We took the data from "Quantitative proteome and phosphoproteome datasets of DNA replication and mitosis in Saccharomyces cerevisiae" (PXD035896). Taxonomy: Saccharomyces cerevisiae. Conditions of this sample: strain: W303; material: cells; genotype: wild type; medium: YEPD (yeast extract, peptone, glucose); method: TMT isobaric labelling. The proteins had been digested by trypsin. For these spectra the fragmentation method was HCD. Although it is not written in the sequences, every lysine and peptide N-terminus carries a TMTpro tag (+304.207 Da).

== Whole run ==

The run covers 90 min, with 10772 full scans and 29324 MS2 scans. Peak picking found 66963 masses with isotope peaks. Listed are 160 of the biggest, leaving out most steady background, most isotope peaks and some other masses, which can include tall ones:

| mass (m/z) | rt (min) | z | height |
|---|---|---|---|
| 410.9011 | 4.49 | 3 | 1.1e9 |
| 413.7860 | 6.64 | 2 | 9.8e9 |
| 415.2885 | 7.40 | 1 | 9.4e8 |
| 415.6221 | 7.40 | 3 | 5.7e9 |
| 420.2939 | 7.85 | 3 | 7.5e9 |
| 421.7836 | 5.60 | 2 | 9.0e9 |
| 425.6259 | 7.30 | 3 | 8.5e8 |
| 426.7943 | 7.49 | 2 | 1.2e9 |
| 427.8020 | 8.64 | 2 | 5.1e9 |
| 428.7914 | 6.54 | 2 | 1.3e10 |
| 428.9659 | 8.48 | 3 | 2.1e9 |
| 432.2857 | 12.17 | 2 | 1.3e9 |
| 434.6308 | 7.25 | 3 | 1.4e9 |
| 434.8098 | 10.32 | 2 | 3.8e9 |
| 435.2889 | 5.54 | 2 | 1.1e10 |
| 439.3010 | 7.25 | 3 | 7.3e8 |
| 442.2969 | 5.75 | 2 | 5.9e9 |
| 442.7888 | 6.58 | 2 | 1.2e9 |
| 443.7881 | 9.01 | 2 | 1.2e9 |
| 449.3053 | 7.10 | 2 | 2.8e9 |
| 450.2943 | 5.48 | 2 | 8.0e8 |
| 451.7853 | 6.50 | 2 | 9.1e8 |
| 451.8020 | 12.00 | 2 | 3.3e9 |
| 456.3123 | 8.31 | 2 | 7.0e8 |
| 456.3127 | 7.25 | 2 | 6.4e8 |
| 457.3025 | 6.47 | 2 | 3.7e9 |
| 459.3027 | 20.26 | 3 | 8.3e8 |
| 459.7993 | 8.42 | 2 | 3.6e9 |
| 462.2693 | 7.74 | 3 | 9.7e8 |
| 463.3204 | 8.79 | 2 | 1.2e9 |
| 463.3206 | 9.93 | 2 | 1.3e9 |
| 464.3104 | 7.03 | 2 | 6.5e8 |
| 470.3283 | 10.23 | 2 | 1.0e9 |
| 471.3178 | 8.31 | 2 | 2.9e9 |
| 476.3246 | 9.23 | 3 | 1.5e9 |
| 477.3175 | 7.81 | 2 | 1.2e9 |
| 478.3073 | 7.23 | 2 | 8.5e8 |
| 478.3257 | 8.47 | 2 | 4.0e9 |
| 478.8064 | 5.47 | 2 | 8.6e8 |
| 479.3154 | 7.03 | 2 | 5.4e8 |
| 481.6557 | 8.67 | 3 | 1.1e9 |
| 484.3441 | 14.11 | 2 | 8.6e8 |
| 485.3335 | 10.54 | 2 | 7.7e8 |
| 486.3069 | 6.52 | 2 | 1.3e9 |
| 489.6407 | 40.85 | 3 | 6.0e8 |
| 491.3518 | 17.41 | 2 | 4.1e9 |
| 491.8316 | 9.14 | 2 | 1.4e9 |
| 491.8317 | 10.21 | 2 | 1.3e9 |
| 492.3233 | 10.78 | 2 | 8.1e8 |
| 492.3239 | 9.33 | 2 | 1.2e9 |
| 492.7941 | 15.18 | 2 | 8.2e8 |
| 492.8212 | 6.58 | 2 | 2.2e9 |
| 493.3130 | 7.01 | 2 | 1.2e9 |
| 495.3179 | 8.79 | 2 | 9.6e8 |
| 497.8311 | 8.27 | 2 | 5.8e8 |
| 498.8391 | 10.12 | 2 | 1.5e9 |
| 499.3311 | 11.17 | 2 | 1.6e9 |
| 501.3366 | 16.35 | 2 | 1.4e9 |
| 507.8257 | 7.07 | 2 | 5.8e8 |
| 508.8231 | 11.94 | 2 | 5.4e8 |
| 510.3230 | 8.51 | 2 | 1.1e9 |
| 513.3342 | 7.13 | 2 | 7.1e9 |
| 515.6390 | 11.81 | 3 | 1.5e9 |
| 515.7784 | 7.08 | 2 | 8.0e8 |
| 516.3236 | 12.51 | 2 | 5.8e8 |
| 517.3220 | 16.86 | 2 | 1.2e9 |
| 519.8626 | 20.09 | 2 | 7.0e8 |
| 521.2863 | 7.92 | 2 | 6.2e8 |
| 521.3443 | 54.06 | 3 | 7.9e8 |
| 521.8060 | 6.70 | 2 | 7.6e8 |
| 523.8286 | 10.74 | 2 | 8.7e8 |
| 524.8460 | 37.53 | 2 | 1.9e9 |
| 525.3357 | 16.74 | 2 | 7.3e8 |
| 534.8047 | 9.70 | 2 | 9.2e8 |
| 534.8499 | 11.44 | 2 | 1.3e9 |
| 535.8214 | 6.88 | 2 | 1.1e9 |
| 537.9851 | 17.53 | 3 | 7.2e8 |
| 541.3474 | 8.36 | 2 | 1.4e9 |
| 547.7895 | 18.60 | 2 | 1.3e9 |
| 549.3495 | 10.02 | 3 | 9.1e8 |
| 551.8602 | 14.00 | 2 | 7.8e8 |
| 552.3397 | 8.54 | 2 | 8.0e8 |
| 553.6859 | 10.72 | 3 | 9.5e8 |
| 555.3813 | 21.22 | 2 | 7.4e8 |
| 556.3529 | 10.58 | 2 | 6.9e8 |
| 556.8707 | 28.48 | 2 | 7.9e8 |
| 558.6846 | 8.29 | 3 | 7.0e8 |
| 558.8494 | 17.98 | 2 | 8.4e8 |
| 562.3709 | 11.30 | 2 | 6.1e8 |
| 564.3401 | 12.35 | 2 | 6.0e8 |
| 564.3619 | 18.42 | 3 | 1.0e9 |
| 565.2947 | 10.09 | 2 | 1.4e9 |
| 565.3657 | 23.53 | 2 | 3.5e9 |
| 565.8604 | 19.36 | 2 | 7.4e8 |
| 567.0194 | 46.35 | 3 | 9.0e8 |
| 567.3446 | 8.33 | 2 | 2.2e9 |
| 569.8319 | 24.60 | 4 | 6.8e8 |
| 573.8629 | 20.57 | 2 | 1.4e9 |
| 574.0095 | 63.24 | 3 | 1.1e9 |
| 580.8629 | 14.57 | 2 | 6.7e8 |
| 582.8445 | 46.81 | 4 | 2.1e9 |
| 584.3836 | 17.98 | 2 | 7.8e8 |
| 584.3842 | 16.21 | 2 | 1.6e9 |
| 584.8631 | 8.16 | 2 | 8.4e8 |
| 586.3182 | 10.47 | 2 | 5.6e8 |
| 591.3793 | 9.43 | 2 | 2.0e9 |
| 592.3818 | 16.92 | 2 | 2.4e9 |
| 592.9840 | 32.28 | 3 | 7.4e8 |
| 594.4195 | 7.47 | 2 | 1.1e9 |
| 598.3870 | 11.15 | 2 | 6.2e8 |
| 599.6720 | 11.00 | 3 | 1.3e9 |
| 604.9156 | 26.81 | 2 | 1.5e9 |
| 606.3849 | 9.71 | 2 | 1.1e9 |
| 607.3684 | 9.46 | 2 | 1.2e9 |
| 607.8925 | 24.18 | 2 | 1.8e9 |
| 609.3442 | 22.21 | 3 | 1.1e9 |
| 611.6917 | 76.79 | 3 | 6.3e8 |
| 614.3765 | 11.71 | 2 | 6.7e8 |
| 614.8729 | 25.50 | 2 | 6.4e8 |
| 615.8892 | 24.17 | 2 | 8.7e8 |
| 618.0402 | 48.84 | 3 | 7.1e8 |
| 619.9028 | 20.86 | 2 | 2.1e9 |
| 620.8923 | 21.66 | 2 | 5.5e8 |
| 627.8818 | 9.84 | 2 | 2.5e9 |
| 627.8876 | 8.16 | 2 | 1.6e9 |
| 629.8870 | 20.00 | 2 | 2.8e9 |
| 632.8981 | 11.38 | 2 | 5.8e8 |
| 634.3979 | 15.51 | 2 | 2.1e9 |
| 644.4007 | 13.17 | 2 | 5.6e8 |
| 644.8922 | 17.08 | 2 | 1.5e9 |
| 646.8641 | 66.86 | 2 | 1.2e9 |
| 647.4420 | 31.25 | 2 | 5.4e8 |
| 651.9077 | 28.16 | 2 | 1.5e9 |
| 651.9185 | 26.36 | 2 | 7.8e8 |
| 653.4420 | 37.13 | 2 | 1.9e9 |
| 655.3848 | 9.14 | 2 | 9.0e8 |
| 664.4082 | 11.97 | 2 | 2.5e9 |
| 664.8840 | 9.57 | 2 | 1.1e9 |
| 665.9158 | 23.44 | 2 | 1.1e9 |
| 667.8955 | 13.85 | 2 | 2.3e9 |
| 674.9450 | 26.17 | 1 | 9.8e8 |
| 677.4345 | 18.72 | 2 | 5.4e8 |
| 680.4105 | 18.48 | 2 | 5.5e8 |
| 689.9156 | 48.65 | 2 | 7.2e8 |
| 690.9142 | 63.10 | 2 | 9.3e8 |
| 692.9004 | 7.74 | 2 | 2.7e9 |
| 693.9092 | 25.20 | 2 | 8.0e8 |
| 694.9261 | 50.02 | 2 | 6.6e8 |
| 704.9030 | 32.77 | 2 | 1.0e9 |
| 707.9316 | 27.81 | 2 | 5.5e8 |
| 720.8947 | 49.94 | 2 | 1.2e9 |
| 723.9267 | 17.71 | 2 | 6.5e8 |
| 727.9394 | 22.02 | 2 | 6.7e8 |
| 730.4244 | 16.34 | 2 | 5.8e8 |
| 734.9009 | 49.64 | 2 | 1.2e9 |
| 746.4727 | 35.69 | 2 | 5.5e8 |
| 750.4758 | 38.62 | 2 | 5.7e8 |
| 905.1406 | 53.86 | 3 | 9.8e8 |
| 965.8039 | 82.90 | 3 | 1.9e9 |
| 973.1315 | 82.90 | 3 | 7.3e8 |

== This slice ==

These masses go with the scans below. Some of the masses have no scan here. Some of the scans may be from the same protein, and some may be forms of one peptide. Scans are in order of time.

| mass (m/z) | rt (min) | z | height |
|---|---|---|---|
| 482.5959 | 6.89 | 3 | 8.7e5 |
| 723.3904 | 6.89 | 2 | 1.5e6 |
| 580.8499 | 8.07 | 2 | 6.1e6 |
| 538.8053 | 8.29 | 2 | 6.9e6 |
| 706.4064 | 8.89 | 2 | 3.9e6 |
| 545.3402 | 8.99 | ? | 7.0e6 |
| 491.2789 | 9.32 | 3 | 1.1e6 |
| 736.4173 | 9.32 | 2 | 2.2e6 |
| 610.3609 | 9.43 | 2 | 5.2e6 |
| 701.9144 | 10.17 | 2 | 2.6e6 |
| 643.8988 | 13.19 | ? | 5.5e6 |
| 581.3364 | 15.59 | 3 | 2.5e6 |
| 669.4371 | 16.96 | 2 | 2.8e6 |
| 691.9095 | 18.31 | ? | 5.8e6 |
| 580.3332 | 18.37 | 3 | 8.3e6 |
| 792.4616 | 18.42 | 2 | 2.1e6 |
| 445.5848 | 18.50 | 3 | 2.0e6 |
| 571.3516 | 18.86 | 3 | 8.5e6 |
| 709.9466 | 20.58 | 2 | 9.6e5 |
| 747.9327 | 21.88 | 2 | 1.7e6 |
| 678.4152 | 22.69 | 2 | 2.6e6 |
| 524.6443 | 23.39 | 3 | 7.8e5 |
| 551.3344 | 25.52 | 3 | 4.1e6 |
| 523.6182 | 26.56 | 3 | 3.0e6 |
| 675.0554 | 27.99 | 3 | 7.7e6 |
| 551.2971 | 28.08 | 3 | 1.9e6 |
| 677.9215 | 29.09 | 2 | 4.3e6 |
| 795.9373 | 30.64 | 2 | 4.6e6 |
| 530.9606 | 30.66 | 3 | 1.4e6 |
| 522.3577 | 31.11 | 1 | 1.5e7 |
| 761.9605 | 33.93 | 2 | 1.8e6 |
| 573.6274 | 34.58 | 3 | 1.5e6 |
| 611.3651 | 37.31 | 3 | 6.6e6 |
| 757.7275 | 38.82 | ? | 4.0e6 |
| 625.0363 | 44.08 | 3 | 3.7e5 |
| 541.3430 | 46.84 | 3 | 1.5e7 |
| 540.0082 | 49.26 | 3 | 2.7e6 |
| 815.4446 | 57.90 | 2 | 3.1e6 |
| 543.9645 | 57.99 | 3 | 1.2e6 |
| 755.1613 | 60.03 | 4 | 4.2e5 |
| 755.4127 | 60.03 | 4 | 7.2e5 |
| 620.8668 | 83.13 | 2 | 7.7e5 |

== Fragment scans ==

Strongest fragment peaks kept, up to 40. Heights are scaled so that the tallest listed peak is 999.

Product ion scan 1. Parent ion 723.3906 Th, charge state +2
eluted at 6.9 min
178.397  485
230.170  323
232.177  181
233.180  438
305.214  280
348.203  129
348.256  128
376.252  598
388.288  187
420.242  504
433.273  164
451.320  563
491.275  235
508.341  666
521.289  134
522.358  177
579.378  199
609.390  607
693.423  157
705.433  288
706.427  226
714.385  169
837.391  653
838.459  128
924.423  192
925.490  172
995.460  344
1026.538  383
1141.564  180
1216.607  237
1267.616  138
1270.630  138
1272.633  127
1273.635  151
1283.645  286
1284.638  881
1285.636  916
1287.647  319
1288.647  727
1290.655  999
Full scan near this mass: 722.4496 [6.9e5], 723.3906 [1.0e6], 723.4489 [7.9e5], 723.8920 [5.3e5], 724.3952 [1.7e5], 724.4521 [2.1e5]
Peak annotations:
whole tag: 305.214
b1: 420.242
y1: 451.320
b2: 521.289
y2: 522.358
y3: 609.390
parent-H2O 2+: 714.385
b5: 837.391
y5: 838.459
b6: 924.423
y6: 925.490
b7: 995.460
y7: 1026.538
ID: DTSNDSAK, 99%
Protein: Protein SCP160 (SCP160, P06105)

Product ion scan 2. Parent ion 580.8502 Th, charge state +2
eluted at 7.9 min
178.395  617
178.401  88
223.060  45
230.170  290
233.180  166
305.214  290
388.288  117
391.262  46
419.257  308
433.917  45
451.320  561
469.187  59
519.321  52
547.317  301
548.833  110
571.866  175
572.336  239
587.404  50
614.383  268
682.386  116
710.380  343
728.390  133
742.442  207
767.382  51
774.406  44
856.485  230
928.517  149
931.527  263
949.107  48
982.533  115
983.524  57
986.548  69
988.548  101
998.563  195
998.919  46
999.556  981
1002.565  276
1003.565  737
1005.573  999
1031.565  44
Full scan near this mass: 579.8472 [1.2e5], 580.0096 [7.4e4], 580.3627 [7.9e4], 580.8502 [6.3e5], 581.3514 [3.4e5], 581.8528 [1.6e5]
Peak annotations: -
ID: no reliable match

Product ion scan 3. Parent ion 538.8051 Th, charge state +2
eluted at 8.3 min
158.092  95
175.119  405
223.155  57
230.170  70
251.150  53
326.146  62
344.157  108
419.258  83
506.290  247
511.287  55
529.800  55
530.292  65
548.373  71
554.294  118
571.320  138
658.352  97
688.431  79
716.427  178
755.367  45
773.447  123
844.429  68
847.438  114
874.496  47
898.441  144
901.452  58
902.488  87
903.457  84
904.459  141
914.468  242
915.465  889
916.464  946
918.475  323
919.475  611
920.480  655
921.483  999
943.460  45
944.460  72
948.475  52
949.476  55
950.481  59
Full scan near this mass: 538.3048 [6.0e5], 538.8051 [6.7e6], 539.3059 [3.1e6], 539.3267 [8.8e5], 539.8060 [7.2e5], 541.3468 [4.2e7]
Peak annotations:
y1-NH3: 158.092
y1: 175.119
y3-NH3: 344.157
b1: 419.258
b2: 506.290
parent-H2O 2+: 529.800
parent-NH3 2+: 530.292
y5-NH3: 554.294
y5: 571.320
y6: 658.352
a4: 688.431
b4: 716.427
b5: 773.447
a6: 874.496
b6: 902.488
ID: NSPLGER, 99%
Protein: Mitochondrial import inner membrane translocase subunit TIM17 (TIM17, P39515)

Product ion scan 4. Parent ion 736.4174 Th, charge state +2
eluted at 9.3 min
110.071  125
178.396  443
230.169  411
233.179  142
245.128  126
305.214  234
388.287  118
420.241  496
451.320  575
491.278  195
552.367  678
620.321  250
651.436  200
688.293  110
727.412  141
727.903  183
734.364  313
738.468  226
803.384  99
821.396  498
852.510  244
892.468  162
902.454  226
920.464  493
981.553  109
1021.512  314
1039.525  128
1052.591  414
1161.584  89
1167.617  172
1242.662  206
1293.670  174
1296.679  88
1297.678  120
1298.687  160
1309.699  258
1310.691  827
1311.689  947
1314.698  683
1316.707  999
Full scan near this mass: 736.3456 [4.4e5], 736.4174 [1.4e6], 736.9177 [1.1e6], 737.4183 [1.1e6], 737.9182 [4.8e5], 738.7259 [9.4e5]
Peak annotations:
whole tag: 305.214
b1: 420.241
y1: 451.320
b2: 491.278
y2: 552.367
b3: 620.321
y3: 651.436
parent-H2O 2+: 727.412
parent-NH3 2+: 727.903
b4: 734.364
y4: 738.468
b5-H2O: 803.384
b5: 821.396
y5: 852.510
a6: 892.468
b6-H2O: 902.454
b6: 920.464
y6: 981.553
b7: 1021.512
y7: 1052.591
ID: DAENSVTK, 99%
Protein: Protein SCP160 (SCP160, P06105)

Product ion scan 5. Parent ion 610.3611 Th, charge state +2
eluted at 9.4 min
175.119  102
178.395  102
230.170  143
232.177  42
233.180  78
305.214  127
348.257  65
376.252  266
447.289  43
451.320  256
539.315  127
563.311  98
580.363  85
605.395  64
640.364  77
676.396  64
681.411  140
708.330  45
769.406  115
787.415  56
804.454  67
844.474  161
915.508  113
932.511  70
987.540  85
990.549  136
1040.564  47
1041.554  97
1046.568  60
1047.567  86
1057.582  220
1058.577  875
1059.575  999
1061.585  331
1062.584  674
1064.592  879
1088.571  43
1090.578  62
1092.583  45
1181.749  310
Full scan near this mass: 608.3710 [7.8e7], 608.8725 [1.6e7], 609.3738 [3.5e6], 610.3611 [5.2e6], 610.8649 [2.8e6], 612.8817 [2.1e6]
Peak annotations:
y1: 175.119
whole tag: 305.214
b3: 563.311
b4: 676.396
b5: 804.454
b6: 932.511
ID: GSNLQQIR, 90%
Protein: Protein SCP160 (SCP160, P06105)

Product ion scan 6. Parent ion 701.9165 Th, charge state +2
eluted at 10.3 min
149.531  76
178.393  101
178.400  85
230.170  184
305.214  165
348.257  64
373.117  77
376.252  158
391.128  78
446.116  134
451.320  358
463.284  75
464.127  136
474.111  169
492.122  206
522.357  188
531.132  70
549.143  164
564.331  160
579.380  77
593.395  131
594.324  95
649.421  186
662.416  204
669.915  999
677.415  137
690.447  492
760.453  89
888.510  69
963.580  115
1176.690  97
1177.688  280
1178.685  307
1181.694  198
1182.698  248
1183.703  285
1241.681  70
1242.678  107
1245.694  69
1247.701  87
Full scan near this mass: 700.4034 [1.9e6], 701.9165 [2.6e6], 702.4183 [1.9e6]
Peak annotations:
whole tag: 305.214
a1: 348.257
b1: 376.252
y1: 451.320
b2: 463.284
b3: 564.331
y2: 579.380
a4: 649.421
y3-CH4SO: 662.416
parent-CH4SO 2+: 669.915
b4: 677.415
b5-CH4SO: 760.453
b6-CH4SO: 888.510
y6-CH4SO: 963.580
ID: ASTIM[+15.9949]QK, 90%
Protein: Thioredoxin reductase 1 (TRR1, P29509)

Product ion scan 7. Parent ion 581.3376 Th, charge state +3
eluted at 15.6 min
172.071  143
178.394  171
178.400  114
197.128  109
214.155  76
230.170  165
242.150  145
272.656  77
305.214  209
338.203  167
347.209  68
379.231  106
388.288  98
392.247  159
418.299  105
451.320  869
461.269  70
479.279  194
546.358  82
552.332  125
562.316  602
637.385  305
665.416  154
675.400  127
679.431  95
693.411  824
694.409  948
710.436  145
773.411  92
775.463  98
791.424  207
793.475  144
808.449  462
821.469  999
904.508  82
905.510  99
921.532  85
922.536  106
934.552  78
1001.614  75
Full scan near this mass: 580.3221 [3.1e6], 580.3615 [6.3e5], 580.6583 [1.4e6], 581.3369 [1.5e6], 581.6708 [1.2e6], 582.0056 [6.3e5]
Peak annotations:
internal NG: 172.071
internal LQ-CO: 214.155
internal LQ: 242.150
whole tag: 305.214
b1: 392.247
y1: 451.320
y6 2+: 461.269
b2: 479.279
a3: 552.332
b3-H2O: 562.316
y3: 637.385
a4: 665.416
b4-H2O: 675.400
b4: 693.411
y4: 694.409
y5-NH3: 791.424
a5: 793.475
y5: 808.449
b5: 821.469
y6-NH3: 904.508
y6: 921.532
b6: 934.552
ID: SSTLQINGGEK, 99%
Protein: Ceramide-binding protein SVF1 (SVF1, Q05515)

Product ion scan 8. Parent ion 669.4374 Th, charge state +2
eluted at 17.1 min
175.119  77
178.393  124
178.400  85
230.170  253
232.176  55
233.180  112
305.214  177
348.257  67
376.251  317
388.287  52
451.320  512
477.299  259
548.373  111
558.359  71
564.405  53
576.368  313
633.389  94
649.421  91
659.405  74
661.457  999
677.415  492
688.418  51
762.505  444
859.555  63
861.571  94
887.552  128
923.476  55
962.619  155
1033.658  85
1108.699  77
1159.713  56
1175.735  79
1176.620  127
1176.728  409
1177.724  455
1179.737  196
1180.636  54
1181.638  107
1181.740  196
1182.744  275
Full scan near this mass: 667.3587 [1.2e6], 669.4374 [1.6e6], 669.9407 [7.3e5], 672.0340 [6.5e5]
Peak annotations:
whole tag: 305.214
a1: 348.257
b1: 376.251
y1: 451.320
b2: 477.299
a3: 548.373
b3-H2O: 558.359
y2: 564.405
b3: 576.368
a4: 649.421
b4-H2O: 659.405
y3: 661.457
b4: 677.415
y4: 762.505
a6: 859.555
y5: 861.571
b6: 887.552
y6: 962.619
ID: ATVTPIK, 99%
Protein: Pyruvate dehydrogenase complex protein X component, mitochondrial (PDX1, P16451)

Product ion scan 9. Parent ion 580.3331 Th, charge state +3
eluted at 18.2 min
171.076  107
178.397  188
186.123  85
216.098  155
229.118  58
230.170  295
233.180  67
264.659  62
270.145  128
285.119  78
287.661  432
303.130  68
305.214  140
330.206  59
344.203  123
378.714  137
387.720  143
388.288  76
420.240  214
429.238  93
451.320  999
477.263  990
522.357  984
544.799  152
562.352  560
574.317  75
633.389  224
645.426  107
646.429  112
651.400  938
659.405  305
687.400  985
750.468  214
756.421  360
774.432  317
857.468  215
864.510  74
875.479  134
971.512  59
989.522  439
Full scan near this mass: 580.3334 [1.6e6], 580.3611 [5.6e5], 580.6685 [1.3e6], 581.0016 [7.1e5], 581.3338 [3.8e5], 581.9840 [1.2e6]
Peak annotations:
internal TN: 216.098
internal VE: 229.118
internal STN-H2O: 285.119
internal STN: 303.130
whole tag: 305.214
b1: 420.240
y1: 451.320
b2: 477.263
y2: 522.357
b3: 574.317
y3-H2O: 633.389
y3: 651.400
a4: 659.405
b4: 687.400
y4: 750.468
b5-H2O: 756.421
b5: 774.432
b6-H2O: 857.468
y5: 864.510
b6: 875.479
b7-H2O: 971.512
b7: 989.522
ID: DGPLSTNVEAK, 99%
Protein: Non-selective voltage-gated ion channel 1 (POR1, P04840)

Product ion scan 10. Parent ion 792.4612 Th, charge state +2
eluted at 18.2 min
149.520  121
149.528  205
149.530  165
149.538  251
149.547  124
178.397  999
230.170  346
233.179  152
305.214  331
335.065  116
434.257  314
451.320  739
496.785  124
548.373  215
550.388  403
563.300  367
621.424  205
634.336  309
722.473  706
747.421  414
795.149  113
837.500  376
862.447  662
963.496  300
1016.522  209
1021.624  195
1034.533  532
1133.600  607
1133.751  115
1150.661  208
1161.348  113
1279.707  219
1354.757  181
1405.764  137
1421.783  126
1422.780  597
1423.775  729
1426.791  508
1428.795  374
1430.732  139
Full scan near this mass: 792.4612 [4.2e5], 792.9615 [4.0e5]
Peak annotations:
whole tag: 305.214
b1: 434.257
y1: 451.320
y2: 550.388
b2: 563.300
y3: 621.424
b3: 634.336
y4: 722.473
b4: 747.421
y5: 837.500
b5: 862.447
b6: 963.496
b7-H2O: 1016.522
y7: 1021.624
b7: 1034.533
b8: 1133.600
y8: 1150.661
ID: EEALDTAVK, 99%
Protein: Protein SCP160 (SCP160, P06105)

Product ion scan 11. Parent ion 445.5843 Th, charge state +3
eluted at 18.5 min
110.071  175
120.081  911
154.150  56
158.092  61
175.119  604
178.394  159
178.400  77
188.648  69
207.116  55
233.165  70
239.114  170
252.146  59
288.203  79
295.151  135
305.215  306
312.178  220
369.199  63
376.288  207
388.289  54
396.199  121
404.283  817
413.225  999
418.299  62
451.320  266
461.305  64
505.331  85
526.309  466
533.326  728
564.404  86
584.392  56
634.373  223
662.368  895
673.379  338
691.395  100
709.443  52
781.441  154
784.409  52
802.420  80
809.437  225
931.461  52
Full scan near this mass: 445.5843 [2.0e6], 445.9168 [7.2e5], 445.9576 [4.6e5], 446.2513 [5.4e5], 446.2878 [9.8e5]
Peak annotations:
imm H: 110.071
imm F: 120.081
y1-NH3: 158.092
y1: 175.119
y3 2+: 207.116
internal TH: 239.114
y2-NH3: 295.151
whole tag: 305.215
y2: 312.178
a1: 376.288
y3-NH3: 396.199
b1: 404.283
y3: 413.225
a2: 505.331
y4: 526.309
b2: 533.326
a3: 634.373
b3: 662.368
y5: 673.379
a4: 781.441
y6-H2O: 784.409
y6: 802.420
b4: 809.437
y7: 931.461
ID: VEEFITHR, 99%
Protein: S-(hydroxymethyl)glutathione dehydrogenase (SFA1, P32771)

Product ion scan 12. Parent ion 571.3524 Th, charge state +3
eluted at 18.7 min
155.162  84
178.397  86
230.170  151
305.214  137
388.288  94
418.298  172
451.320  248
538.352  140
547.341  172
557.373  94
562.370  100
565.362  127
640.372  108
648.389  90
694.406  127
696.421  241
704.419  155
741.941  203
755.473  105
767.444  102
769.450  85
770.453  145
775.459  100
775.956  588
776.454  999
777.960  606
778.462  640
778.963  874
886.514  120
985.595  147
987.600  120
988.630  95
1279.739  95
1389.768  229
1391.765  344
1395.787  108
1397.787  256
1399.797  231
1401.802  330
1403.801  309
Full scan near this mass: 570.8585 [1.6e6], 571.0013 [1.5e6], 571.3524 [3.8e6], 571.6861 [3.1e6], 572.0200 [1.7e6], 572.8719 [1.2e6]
Peak annotations:
whole tag: 305.214
b1: 418.298
y1: 451.320
y2: 538.352
b2-NH3: 557.373
y4: 696.421
b4-NH3: 755.473
b5-NH3: 886.514
ID: IRPTMIGTSK, 80%; else none of these, 20%
Protein: Branched-chain-amino-acid aminotransferase, mitochondrial (BAT1, P38891), if the peptide is right

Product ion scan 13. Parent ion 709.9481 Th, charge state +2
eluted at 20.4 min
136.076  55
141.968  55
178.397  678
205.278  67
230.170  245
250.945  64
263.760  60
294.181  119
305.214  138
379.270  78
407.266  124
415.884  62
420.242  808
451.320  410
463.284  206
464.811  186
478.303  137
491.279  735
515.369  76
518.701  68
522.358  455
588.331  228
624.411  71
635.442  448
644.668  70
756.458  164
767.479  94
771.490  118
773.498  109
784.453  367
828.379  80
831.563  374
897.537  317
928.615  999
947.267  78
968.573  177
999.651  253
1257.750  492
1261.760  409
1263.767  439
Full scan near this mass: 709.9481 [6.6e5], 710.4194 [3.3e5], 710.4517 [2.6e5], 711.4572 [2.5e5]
Peak annotations:
internal PPV: 294.181
whole tag: 305.214
internal PPVI: 407.266
b1: 420.242
y1: 451.320
a2: 463.284
y6 2+: 464.811
internal PPVIA: 478.303
b2: 491.279
y2: 522.358
b3: 588.331
y3: 635.442
a5: 756.458
b5: 784.453
y5: 831.563
b6: 897.537
y6: 928.615
b7: 968.573
y7: 999.651
ID: DAPPVIAK, 99%
Protein: Bromodomain-containing factor 1 (BDF1, P35817)

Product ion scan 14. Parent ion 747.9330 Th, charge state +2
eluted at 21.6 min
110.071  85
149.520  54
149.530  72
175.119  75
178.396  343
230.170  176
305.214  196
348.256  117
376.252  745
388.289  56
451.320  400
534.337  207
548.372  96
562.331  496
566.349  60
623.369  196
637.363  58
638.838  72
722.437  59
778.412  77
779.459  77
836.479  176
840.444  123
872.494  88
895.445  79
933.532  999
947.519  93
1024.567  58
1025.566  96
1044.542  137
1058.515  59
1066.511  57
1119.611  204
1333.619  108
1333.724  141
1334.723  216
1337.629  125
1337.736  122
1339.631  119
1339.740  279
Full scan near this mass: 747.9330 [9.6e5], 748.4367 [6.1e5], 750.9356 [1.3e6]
Peak annotations:
whole tag: 305.214
a1: 348.256
b1: 376.252
y1: 451.320
a2: 534.337
b2: 562.331
y2: 566.349
y3: 623.369
y4: 722.437
y5: 779.459
y6: 836.479
b6: 872.494
y7: 933.532
b8: 1044.542
y8: 1119.611
ID: AWPGGVGDK, 99%
Protein: Branched-chain-amino-acid aminotransferase, mitochondrial (BAT1, P38891)

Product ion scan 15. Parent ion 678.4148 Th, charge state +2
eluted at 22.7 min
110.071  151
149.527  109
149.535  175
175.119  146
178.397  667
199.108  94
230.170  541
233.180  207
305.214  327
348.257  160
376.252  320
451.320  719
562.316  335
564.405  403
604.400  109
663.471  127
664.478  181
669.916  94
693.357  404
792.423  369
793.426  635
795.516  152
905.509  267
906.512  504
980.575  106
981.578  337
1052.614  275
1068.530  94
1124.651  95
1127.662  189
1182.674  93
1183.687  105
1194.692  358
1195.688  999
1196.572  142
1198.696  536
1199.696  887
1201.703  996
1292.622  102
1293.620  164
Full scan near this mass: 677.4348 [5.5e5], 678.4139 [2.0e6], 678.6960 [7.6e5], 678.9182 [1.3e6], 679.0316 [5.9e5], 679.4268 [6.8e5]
Peak annotations:
whole tag: 305.214
a1: 348.257
b1: 376.252
y1: 451.320
b3: 562.316
y2: 564.405
y3: 663.471
b4: 693.357
b5: 792.423
b6: 905.509
y6: 980.575
ID: AGEMVLK, 95%
Protein: Protein SCP160 (SCP160, P06105)

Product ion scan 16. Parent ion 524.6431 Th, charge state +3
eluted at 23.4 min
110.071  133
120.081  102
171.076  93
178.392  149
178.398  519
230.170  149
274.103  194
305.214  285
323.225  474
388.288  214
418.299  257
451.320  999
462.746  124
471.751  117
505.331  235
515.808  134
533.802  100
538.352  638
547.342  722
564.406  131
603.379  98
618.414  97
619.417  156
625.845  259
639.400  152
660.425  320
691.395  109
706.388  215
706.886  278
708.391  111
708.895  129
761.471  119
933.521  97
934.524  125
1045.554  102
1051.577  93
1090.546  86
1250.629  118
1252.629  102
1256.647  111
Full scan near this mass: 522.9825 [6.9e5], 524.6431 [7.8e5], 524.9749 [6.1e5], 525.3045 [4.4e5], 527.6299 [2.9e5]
Peak annotations:
internal TGD: 274.103
whole tag: 305.214
b1: 418.299
y1: 451.320
y2: 538.352
b2: 547.342
y3: 639.400
b3: 660.425
b4: 761.471
b6: 933.521
ID: LELTGDTSK, 99%
Protein: Protein GCN20 (GCN20, P43535)

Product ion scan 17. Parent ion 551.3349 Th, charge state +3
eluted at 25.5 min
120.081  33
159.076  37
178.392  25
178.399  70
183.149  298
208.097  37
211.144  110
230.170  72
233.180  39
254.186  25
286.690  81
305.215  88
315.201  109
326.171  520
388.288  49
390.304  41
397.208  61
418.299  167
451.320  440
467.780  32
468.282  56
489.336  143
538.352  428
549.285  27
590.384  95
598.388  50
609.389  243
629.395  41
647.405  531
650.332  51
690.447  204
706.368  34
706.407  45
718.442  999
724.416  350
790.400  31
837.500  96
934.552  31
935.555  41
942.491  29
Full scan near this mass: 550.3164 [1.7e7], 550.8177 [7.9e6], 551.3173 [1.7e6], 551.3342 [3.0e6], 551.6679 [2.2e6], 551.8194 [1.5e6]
Peak annotations:
internal TG: 159.076
internal PL-CO: 183.149
internal PL: 211.144
whole tag: 305.215
internal PLD: 326.171
a1: 390.304
internal APLD: 397.208
b1: 418.299
y1: 451.320
y6 2+: 467.780
b2: 489.336
y2: 538.352
b3: 590.384
y3: 609.389
b4-H2O: 629.395
b4: 647.405
a5: 690.447
y4-H2O: 706.407
b5: 718.442
y4: 724.416
y5: 837.500
y6: 934.552
ID: LATGAPLDASK, 99%
Protein: Branched-chain-amino-acid aminotransferase, mitochondrial (BAT1, P38891)

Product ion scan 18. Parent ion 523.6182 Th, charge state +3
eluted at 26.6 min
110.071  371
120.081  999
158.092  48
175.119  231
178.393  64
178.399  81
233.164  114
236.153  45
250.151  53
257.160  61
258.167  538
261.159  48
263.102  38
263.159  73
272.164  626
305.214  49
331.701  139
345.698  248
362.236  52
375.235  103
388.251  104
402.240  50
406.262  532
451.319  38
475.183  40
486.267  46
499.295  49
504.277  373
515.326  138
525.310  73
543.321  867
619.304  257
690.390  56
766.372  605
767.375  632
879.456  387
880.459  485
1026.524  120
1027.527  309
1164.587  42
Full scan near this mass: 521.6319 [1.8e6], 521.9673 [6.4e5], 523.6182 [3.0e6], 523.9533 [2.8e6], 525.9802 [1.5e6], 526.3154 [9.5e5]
Peak annotations:
imm H: 110.071
imm F: 120.081
y1-NH3: 158.092
y1: 175.119
internal FL-CO: 233.164
y2-NH3: 257.160
internal FL: 261.159
internal FD: 263.102
b2-H2O 2+: 263.159
b2 2+: 272.164
whole tag: 305.214
b3 2+: 345.698
y3: 375.235
b4 2+: 402.240
b1: 406.262
y4-H2O: 486.267
y4: 504.277
a2: 515.326
b2-H2O: 525.310
b2: 543.321
y5: 619.304
b3: 690.390
y6: 766.372
y7: 879.456
y8: 1026.524
ID: THFLFDETVR, 80%; else THFIFDETVR, 15%
The sequence fits with Ile and with Leu.
Protein: m7GpppX diphosphatase (DCS1, Q06151) (or a close relative)

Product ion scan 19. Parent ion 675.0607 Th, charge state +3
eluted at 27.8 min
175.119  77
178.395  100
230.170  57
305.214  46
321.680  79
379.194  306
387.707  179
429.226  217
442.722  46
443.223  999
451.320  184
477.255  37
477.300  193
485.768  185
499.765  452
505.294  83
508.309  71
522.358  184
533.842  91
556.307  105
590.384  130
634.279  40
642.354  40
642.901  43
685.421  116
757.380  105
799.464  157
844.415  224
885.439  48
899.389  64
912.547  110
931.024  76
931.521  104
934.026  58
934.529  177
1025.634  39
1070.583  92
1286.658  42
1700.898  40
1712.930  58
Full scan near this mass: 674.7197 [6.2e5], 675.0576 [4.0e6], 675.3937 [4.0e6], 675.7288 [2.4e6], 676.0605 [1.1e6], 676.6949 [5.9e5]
Peak annotations:
y1: 175.119
whole tag: 305.214
b3 2+: 477.300
b4 2+: 533.842
b5 2+: 590.384
y6: 634.279
y8: 844.415
y10: 1070.583
y12: 1286.658
ID: KTDIIPIASGEDR, 99%
Protein: Ribosomal RNA-processing protein 15 (RRP15, Q06511)

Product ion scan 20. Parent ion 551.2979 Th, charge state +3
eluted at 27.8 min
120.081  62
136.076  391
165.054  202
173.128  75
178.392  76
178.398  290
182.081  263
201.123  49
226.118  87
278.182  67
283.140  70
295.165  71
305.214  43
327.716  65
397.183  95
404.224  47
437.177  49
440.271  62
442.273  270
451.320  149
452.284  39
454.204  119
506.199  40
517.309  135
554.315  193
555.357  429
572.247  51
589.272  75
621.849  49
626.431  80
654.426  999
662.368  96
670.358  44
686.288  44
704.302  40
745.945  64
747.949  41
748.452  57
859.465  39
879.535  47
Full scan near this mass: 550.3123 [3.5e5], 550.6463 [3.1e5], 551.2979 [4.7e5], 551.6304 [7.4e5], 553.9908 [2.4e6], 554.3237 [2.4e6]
Peak annotations:
imm Y: 136.076
internal SL-CO: 173.128
y1: 182.081
internal SL: 201.123
internal PQ: 226.118
b2 2+: 278.182
internal PQG: 283.140
y2: 295.165
whole tag: 305.214
b3 2+: 327.716
internal PQGN: 397.183
b5 2+: 440.271
b1: 442.273
internal PQGNG: 454.204
b8 2+: 554.315
b2: 555.357
a3: 626.431
b3: 654.426
b10-H2O 2+: 670.358
b5: 879.535
ID: HLVPQGNGYSLY, 99%
Protein: Branched-chain-amino-acid aminotransferase, mitochondrial (BAT1, P38891)

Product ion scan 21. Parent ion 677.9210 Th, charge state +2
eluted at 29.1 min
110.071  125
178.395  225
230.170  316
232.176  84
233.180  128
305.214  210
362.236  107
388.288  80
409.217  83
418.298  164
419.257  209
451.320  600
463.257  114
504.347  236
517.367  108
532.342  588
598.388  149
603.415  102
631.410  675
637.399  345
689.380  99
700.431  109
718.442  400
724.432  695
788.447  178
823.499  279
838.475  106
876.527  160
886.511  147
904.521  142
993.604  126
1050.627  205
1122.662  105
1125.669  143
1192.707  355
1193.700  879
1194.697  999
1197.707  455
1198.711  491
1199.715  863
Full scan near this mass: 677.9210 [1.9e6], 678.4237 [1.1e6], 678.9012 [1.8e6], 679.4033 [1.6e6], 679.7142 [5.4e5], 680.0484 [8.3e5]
Peak annotations:
whole tag: 305.214
b1: 362.236
b2: 419.257
y1: 451.320
a3: 504.347
b3: 532.342
a4: 603.415
b4: 631.410
y2: 637.399
b5-H2O: 700.431
b5: 718.442
y3: 724.432
y4: 823.499
a6: 876.527
b6-H2O: 886.511
b6: 904.521
y6: 993.604
ID: GGIVSWK, 99%
Protein: Pyruvate dehydrogenase complex protein X component, mitochondrial (PDX1, P16451)

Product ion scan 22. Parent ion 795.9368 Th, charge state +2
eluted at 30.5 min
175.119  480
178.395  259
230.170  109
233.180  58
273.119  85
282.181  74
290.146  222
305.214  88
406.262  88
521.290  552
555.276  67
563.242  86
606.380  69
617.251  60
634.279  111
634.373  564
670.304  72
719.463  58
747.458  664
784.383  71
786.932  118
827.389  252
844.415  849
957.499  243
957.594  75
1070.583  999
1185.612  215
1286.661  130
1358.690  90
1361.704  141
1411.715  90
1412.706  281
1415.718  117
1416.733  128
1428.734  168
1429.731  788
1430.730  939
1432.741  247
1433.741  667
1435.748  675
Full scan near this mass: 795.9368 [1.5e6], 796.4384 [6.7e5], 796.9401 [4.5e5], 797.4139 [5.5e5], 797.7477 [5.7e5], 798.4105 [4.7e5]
Compared with scan 19, the neutral mass is about 432.30 Da lighter. Shared peaks include scan 19's y1, y6, y8 and y10.
Peak annotations:
y1: 175.119
y2-NH3: 273.119
internal PIA: 282.181
y2: 290.146
whole tag: 305.214
b1: 406.262
b2: 521.290
internal PIASGE: 555.276
y5: 563.242
a3: 606.380
y6-NH3: 617.251
y6: 634.279
b3: 634.373
a4: 719.463
b4: 747.458
parent-H2O 2+: 786.932
y8-NH3: 827.389
y8: 844.415
y9: 957.499
b6: 957.594
y10: 1070.583
y11: 1185.612
ID: TDIIPIASGEDR, 99%
Protein: Ribosomal RNA-processing protein 15 (RRP15, Q06511)

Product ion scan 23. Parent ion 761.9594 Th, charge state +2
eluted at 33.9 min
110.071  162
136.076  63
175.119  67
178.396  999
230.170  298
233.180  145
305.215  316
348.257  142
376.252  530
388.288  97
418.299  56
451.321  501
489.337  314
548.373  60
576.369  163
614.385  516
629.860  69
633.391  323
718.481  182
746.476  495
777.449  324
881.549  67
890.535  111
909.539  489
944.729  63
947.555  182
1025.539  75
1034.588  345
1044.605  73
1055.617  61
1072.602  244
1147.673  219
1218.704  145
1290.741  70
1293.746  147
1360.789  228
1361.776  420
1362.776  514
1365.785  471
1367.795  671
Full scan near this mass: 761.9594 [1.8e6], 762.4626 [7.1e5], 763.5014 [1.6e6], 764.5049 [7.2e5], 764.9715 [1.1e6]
Peak annotations:
imm Y: 136.076
whole tag: 305.215
a1: 348.257
b1: 376.252
y1: 451.321
b2: 489.337
a3: 548.373
b3: 576.369
y2: 614.385
b4: 633.391
a5: 718.481
b5: 746.476
y3: 777.449
a6: 881.549
y4: 890.535
b6: 909.539
y5: 947.555
y6: 1034.588
a7: 1044.605
b7: 1072.602
y7: 1147.673
ID: ALSGLYYK, 99%
Protein: Ribonuclease MRP protein subunit SNM1 (SNM1, P40993)

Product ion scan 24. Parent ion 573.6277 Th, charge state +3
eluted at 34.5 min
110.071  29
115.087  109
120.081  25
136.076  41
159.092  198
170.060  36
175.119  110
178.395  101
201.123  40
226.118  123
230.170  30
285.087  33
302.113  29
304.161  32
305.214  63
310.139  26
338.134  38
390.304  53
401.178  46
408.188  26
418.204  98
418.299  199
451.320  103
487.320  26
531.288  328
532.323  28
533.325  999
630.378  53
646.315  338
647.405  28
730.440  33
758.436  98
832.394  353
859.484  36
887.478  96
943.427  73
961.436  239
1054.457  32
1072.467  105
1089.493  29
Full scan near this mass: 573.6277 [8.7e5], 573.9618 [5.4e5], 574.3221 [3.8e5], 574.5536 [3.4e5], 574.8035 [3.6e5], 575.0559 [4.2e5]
Peak annotations:
imm W: 159.092
y1: 175.119
internal PQ: 226.118
internal WD: 302.113
y2: 304.161
whole tag: 305.214
a1: 390.304
y3-NH3: 401.178
y6-NH3 2+: 408.188
y3: 418.204
b1: 418.299
y4: 531.288
b2: 533.325
b3: 630.378
y5: 646.315
a4: 730.440
b4: 758.436
y6: 832.394
a5: 859.484
b5: 887.478
y7-H2O: 943.427
y7: 961.436
y8-NH3: 1072.467
y8: 1089.493
ID: LDPQEWDINER, 99%
Protein: Branched-chain-amino-acid aminotransferase, mitochondrial (BAT1, P38891)

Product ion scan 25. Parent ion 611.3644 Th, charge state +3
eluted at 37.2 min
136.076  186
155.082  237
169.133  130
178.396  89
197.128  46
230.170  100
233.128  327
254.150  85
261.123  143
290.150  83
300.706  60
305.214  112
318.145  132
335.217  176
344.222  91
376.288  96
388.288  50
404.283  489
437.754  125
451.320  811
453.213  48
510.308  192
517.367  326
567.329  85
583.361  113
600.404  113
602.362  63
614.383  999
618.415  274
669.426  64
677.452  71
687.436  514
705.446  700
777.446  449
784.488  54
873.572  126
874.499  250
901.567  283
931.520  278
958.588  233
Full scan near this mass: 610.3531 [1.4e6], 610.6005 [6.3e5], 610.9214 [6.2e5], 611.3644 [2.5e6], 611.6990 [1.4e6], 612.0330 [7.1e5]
Peak annotations:
imm Y: 136.076
internal GP: 155.082
internal PV-CO: 169.133
internal PV: 197.128
internal PY-CO: 233.128
internal PVG: 254.150
internal PY: 261.123
whole tag: 305.214
internal GPY: 318.145
a1: 376.288
b1: 404.283
y4 2+: 437.754
y1: 451.320
b2: 517.367
b3-H2O: 600.404
y2: 614.383
b3: 618.415
a4: 677.452
b4-H2O: 687.436
b4: 705.446
y3: 777.446
b5-H2O: 784.488
a6: 873.572
y4: 874.499
b6: 901.567
y5: 931.520
b7: 958.588
ID: VITSPVGPYYK, 99%
Protein: Branched-chain-amino-acid aminotransferase, mitochondrial (BAT1, P38891)

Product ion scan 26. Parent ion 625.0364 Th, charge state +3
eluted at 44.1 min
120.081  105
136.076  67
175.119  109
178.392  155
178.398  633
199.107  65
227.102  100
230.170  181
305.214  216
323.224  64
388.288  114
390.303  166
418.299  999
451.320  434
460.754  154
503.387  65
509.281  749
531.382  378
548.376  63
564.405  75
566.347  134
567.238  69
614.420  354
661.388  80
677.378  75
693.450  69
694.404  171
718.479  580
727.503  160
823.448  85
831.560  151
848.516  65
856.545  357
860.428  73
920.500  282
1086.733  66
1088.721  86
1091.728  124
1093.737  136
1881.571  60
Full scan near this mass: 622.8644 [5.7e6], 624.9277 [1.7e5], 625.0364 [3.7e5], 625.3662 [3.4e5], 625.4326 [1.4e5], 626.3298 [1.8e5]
Peak annotations:
internal EP-CO: 199.107
internal EP: 227.102
whole tag: 305.214
a1: 390.303
b1: 418.299
y1: 451.320
y5 2+: 460.754
y6 2+: 509.281
y2: 566.347
internal PPEQD: 567.238
b3: 614.420
y3-NH3: 677.378
y3: 694.404
b4: 727.503
y4: 823.448
b5: 856.545
y5: 920.500
ID: LPVLEPPEQDK, 99%
Protein: Protein GCN20 (GCN20, P43535)

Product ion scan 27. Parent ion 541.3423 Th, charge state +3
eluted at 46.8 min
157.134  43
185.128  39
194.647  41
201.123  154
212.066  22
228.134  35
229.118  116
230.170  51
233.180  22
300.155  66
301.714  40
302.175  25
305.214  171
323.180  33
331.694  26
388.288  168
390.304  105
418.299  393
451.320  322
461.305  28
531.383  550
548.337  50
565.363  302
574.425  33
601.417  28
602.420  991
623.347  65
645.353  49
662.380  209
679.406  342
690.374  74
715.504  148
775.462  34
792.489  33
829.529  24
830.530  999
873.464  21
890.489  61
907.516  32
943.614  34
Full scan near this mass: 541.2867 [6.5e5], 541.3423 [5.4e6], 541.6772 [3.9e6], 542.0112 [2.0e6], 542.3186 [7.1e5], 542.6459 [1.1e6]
Peak annotations:
internal IA-CO: 157.134
internal IA: 185.128
internal ID-CO: 201.123
internal IN: 228.134
internal ID: 229.118
internal AID: 300.155
whole tag: 305.214
y3-NH3 2+: 331.694
a1: 390.304
b1: 418.299
y1: 451.320
b2: 531.383
y2-NH3: 548.337
y2: 565.363
a3: 574.425
b3: 602.420
y3-NH3: 662.380
y3: 679.406
b4: 715.504
y4-NH3: 775.462
y4: 792.489
b5: 830.530
y5-NH3: 890.489
y5: 907.516
b6: 943.614
ID: IIAIDINNK, 99%
Protein: S-(hydroxymethyl)glutathione dehydrogenase (SFA1, P32771)

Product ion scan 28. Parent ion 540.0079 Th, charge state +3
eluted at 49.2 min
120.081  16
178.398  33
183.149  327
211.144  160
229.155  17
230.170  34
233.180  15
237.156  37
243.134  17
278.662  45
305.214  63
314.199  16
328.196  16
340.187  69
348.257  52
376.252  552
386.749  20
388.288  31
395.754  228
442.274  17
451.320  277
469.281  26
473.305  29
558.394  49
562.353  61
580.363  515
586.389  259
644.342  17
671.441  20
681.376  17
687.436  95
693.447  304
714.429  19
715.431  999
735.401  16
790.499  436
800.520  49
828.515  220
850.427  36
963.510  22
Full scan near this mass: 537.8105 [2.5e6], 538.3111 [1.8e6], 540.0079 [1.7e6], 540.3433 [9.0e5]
Peak annotations:
internal PI-CO: 183.149
internal PI: 211.144
internal IE: 243.134
whole tag: 305.214
internal PIE: 340.187
a1: 348.257
b1: 376.252
y4-H2O 2+: 386.749
y4 2+: 395.754
y1: 451.320
b2: 473.305
a3: 558.394
y2-H2O: 562.353
y2: 580.363
b3: 586.389
a4: 687.436
y3: 693.447
b4: 715.431
y4: 790.499
a5: 800.520
b5: 828.515
ID: APIEIPLEK, 99%
Protein: Protein SCP160 (SCP160, P06105)

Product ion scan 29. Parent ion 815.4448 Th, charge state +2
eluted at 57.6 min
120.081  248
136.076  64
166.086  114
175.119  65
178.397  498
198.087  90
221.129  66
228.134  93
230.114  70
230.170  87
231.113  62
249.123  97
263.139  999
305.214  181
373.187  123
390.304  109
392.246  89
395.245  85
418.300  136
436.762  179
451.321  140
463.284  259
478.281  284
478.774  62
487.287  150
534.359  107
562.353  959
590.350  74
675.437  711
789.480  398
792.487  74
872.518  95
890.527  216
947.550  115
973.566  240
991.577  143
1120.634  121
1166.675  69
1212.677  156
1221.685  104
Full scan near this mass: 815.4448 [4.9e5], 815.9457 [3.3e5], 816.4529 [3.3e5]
Peak annotations:
imm F: 120.081
y1: 166.086
internal TF-CO: 221.129
internal LN: 228.134
internal TQ: 230.114
internal TF-H2O: 231.113
internal TF: 249.123
y2: 263.139
whole tag: 305.214
y3-H2O: 373.187
b1: 392.246
b2: 463.284
a3: 534.359
b3: 562.353
b4: 675.437
b5: 789.480
b6-H2O: 872.518
b6: 890.527
b7-H2O: 973.566
b7: 991.577
b8-H2O: 1120.634
b9-H2O: 1221.685
ID: SAVLNTTFTQPF, 99%
Protein: Non-selective voltage-gated ion channel 1 (POR1, P04840)

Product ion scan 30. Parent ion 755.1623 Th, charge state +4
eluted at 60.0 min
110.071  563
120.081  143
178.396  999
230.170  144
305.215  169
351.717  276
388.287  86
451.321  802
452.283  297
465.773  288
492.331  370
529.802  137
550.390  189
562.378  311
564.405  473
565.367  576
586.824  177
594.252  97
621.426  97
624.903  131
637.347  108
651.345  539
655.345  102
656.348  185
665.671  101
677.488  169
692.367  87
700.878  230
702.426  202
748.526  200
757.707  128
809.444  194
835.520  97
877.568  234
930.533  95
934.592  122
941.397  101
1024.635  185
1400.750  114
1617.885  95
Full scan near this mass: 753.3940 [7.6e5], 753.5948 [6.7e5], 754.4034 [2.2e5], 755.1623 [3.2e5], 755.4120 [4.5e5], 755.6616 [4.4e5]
Peak annotations:
imm H: 110.071
imm F: 120.081
whole tag: 305.215
b3 2+: 351.717
y1: 451.321
b1: 452.283
b5 2+: 465.773
b6 2+: 529.802
y2: 564.405
b2: 565.367
b7 2+: 586.824
internal PETEH: 594.252
b8 2+: 651.345
y3: 677.488
b9-NH3 2+: 692.367
b9 2+: 700.878
b3: 702.426
y4: 748.526
y11 2+: 809.444
y5: 877.568
b5: 930.533
y6: 1024.635
b9: 1400.750
y11: 1617.885
ID: FIHLDQNEVPETEHFEAIIK, 99%
Protein: Killer toxin-resistance protein 5 (KRE5, P22023)

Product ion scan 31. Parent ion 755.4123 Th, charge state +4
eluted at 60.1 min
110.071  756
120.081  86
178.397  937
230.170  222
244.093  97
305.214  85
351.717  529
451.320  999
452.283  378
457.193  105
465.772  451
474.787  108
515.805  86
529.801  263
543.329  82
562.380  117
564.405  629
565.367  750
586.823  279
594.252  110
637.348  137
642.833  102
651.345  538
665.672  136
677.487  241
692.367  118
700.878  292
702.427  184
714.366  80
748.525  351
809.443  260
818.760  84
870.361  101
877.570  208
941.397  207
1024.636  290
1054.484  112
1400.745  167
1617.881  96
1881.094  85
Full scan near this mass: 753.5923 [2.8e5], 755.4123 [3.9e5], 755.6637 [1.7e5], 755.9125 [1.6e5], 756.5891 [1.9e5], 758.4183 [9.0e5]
Peak annotations:
imm H: 110.071
imm F: 120.081
internal DQ: 244.093
whole tag: 305.214
b3 2+: 351.717
y1: 451.320
b1: 452.283
internal PETE: 457.193
b5 2+: 465.772
b6 2+: 529.801
y2: 564.405
b2: 565.367
b7 2+: 586.823
internal PETEH: 594.252
b8-NH3 2+: 642.833
b8 2+: 651.345
y3: 677.487
b9-NH3 2+: 692.367
b9 2+: 700.878
b3: 702.427
b15 3+: 714.366
y4: 748.525
y11 2+: 809.443
y5: 877.570
y6: 1024.636
b9: 1400.745
y11: 1617.881
ID: FIHLDQNEVPETEHFEAIIK as its M+1 isotope, 99%
Protein: Killer toxin-resistance protein 5 (KRE5, P22023)

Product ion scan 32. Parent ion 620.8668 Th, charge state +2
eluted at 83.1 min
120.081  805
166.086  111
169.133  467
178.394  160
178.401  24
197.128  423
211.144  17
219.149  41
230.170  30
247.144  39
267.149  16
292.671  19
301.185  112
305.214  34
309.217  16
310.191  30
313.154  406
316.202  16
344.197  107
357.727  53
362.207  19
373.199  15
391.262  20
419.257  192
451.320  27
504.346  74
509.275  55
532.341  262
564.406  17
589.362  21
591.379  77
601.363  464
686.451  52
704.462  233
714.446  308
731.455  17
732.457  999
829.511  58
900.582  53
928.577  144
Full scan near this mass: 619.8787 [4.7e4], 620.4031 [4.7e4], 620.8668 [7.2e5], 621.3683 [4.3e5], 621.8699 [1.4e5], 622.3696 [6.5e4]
Peak annotations: -
ID: no reliable match

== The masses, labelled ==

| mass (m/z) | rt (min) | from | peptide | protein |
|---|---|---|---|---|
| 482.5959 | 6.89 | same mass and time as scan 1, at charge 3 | DTSNDSAK | SCP160 |
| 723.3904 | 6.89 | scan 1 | DTSNDSAK | SCP160 |
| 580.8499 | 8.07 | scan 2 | unlabelled | - |
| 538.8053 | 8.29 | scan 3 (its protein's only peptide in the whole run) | NSPLGER | TIM17 (rests on one peptide) |
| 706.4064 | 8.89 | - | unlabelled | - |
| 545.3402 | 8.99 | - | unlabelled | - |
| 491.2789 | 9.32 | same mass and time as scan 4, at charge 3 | DAENSVTK | SCP160 |
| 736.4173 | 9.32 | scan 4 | DAENSVTK | SCP160 |
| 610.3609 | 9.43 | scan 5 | GSNLQQIR | SCP160 |
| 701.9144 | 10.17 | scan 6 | ASTIM[+15.9949]QK | TRR1 |
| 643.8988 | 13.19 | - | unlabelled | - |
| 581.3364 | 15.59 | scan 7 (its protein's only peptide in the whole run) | SSTLQINGGEK | SVF1 (rests on one peptide) |
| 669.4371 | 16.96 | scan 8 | ATVTPIK | PDX1 |
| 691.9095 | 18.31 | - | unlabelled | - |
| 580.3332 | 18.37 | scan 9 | DGPLSTNVEAK | POR1 |
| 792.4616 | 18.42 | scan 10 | EEALDTAVK | SCP160 |
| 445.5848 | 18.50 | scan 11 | VEEFITHR | SFA1 |
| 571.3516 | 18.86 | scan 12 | IRPTMIGTSK (uncertain) | BAT1, if the peptide is right |
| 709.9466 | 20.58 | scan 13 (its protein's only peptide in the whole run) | DAPPVIAK | BDF1 (rests on one peptide) |
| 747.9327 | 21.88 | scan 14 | AWPGGVGDK | BAT1 |
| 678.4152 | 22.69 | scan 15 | AGEMVLK | SCP160 |
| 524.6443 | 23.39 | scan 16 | LELTGDTSK | GCN20 |
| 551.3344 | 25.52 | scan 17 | LATGAPLDASK | BAT1 |
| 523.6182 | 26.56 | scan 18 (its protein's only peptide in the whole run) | THFLFDETVR (I or L uncertain) | DCS1 (or a close relative) (rests on one peptide) |
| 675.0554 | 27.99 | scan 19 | KTDIIPIASGEDR | RRP15 |
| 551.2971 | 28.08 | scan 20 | HLVPQGNGYSLY | BAT1 |
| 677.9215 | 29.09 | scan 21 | GGIVSWK | PDX1 |
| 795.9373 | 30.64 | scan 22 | TDIIPIASGEDR | RRP15 |
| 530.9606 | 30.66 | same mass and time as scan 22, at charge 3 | TDIIPIASGEDR | RRP15 |
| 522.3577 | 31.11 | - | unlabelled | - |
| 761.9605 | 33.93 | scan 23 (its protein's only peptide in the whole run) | ALSGLYYK | SNM1 (rests on one peptide) |
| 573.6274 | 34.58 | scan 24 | LDPQEWDINER | BAT1 |
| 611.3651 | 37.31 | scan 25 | VITSPVGPYYK | BAT1 |
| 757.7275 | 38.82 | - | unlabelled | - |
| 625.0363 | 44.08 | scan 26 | LPVLEPPEQDK | GCN20 |
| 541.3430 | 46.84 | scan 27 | IIAIDINNK | SFA1 |
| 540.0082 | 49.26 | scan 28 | APIEIPLEK | SCP160 |
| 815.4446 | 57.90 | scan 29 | SAVLNTTFTQPF | POR1 |
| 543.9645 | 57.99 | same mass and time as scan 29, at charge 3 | SAVLNTTFTQPF | POR1 |
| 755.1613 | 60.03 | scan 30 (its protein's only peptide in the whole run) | FIHLDQNEVPETEHFEAIIK | KRE5 (rests on one peptide) |
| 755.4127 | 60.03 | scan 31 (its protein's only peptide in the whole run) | FIHLDQNEVPETEHFEAIIK as its M+1 isotope | KRE5 (rests on one peptide) |
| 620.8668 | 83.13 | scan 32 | unlabelled | - |

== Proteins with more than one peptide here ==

- Scans 1, 4, 5, 10, 15 and 28: 6 peptides of Protein SCP160 (SCP160, P06105). These scans cover residues 654-661, 935-942, 1057-1065, 1122-1129, 1131-1139 and 1212-1218 of its 1222 residues.
- Scans 8 and 21: 2 peptides of Pyruvate dehydrogenase complex protein X component, mitochondrial (PDX1, P16451). These scans cover residues 47-53 and 151-157 of its 410 residues.
- Scans 9 and 29: 2 peptides of Non-selective voltage-gated ion channel 1 (POR1, P04840). These scans cover residues 51-61 and 109-120 of its 283 residues.
- Scans 11 and 27: 2 peptides of S-(hydroxymethyl)glutathione dehydrogenase (SFA1, P32771). These scans cover residues 224-232 and 350-357 of its 386 residues.
- Scans 14, 17, 20, 24 and 25: 5 peptides of Branched-chain-amino-acid aminotransferase, mitochondrial (BAT1, P38891). These scans cover residues 17-27, 148-159, 183-193, 210-218 and 300-310 of its 393 residues. Scan 12 may belong here too.
- Scans 16 and 26: 2 peptides of Protein GCN20 (GCN20, P43535). These scans cover residues 88-96 and 505-515 of its 752 residues.
- Scans 19 and 22: 2 peptides of Ribosomal RNA-processing protein 15 (RRP15, Q06511). These scans cover residues 160-172 of its 250 residues.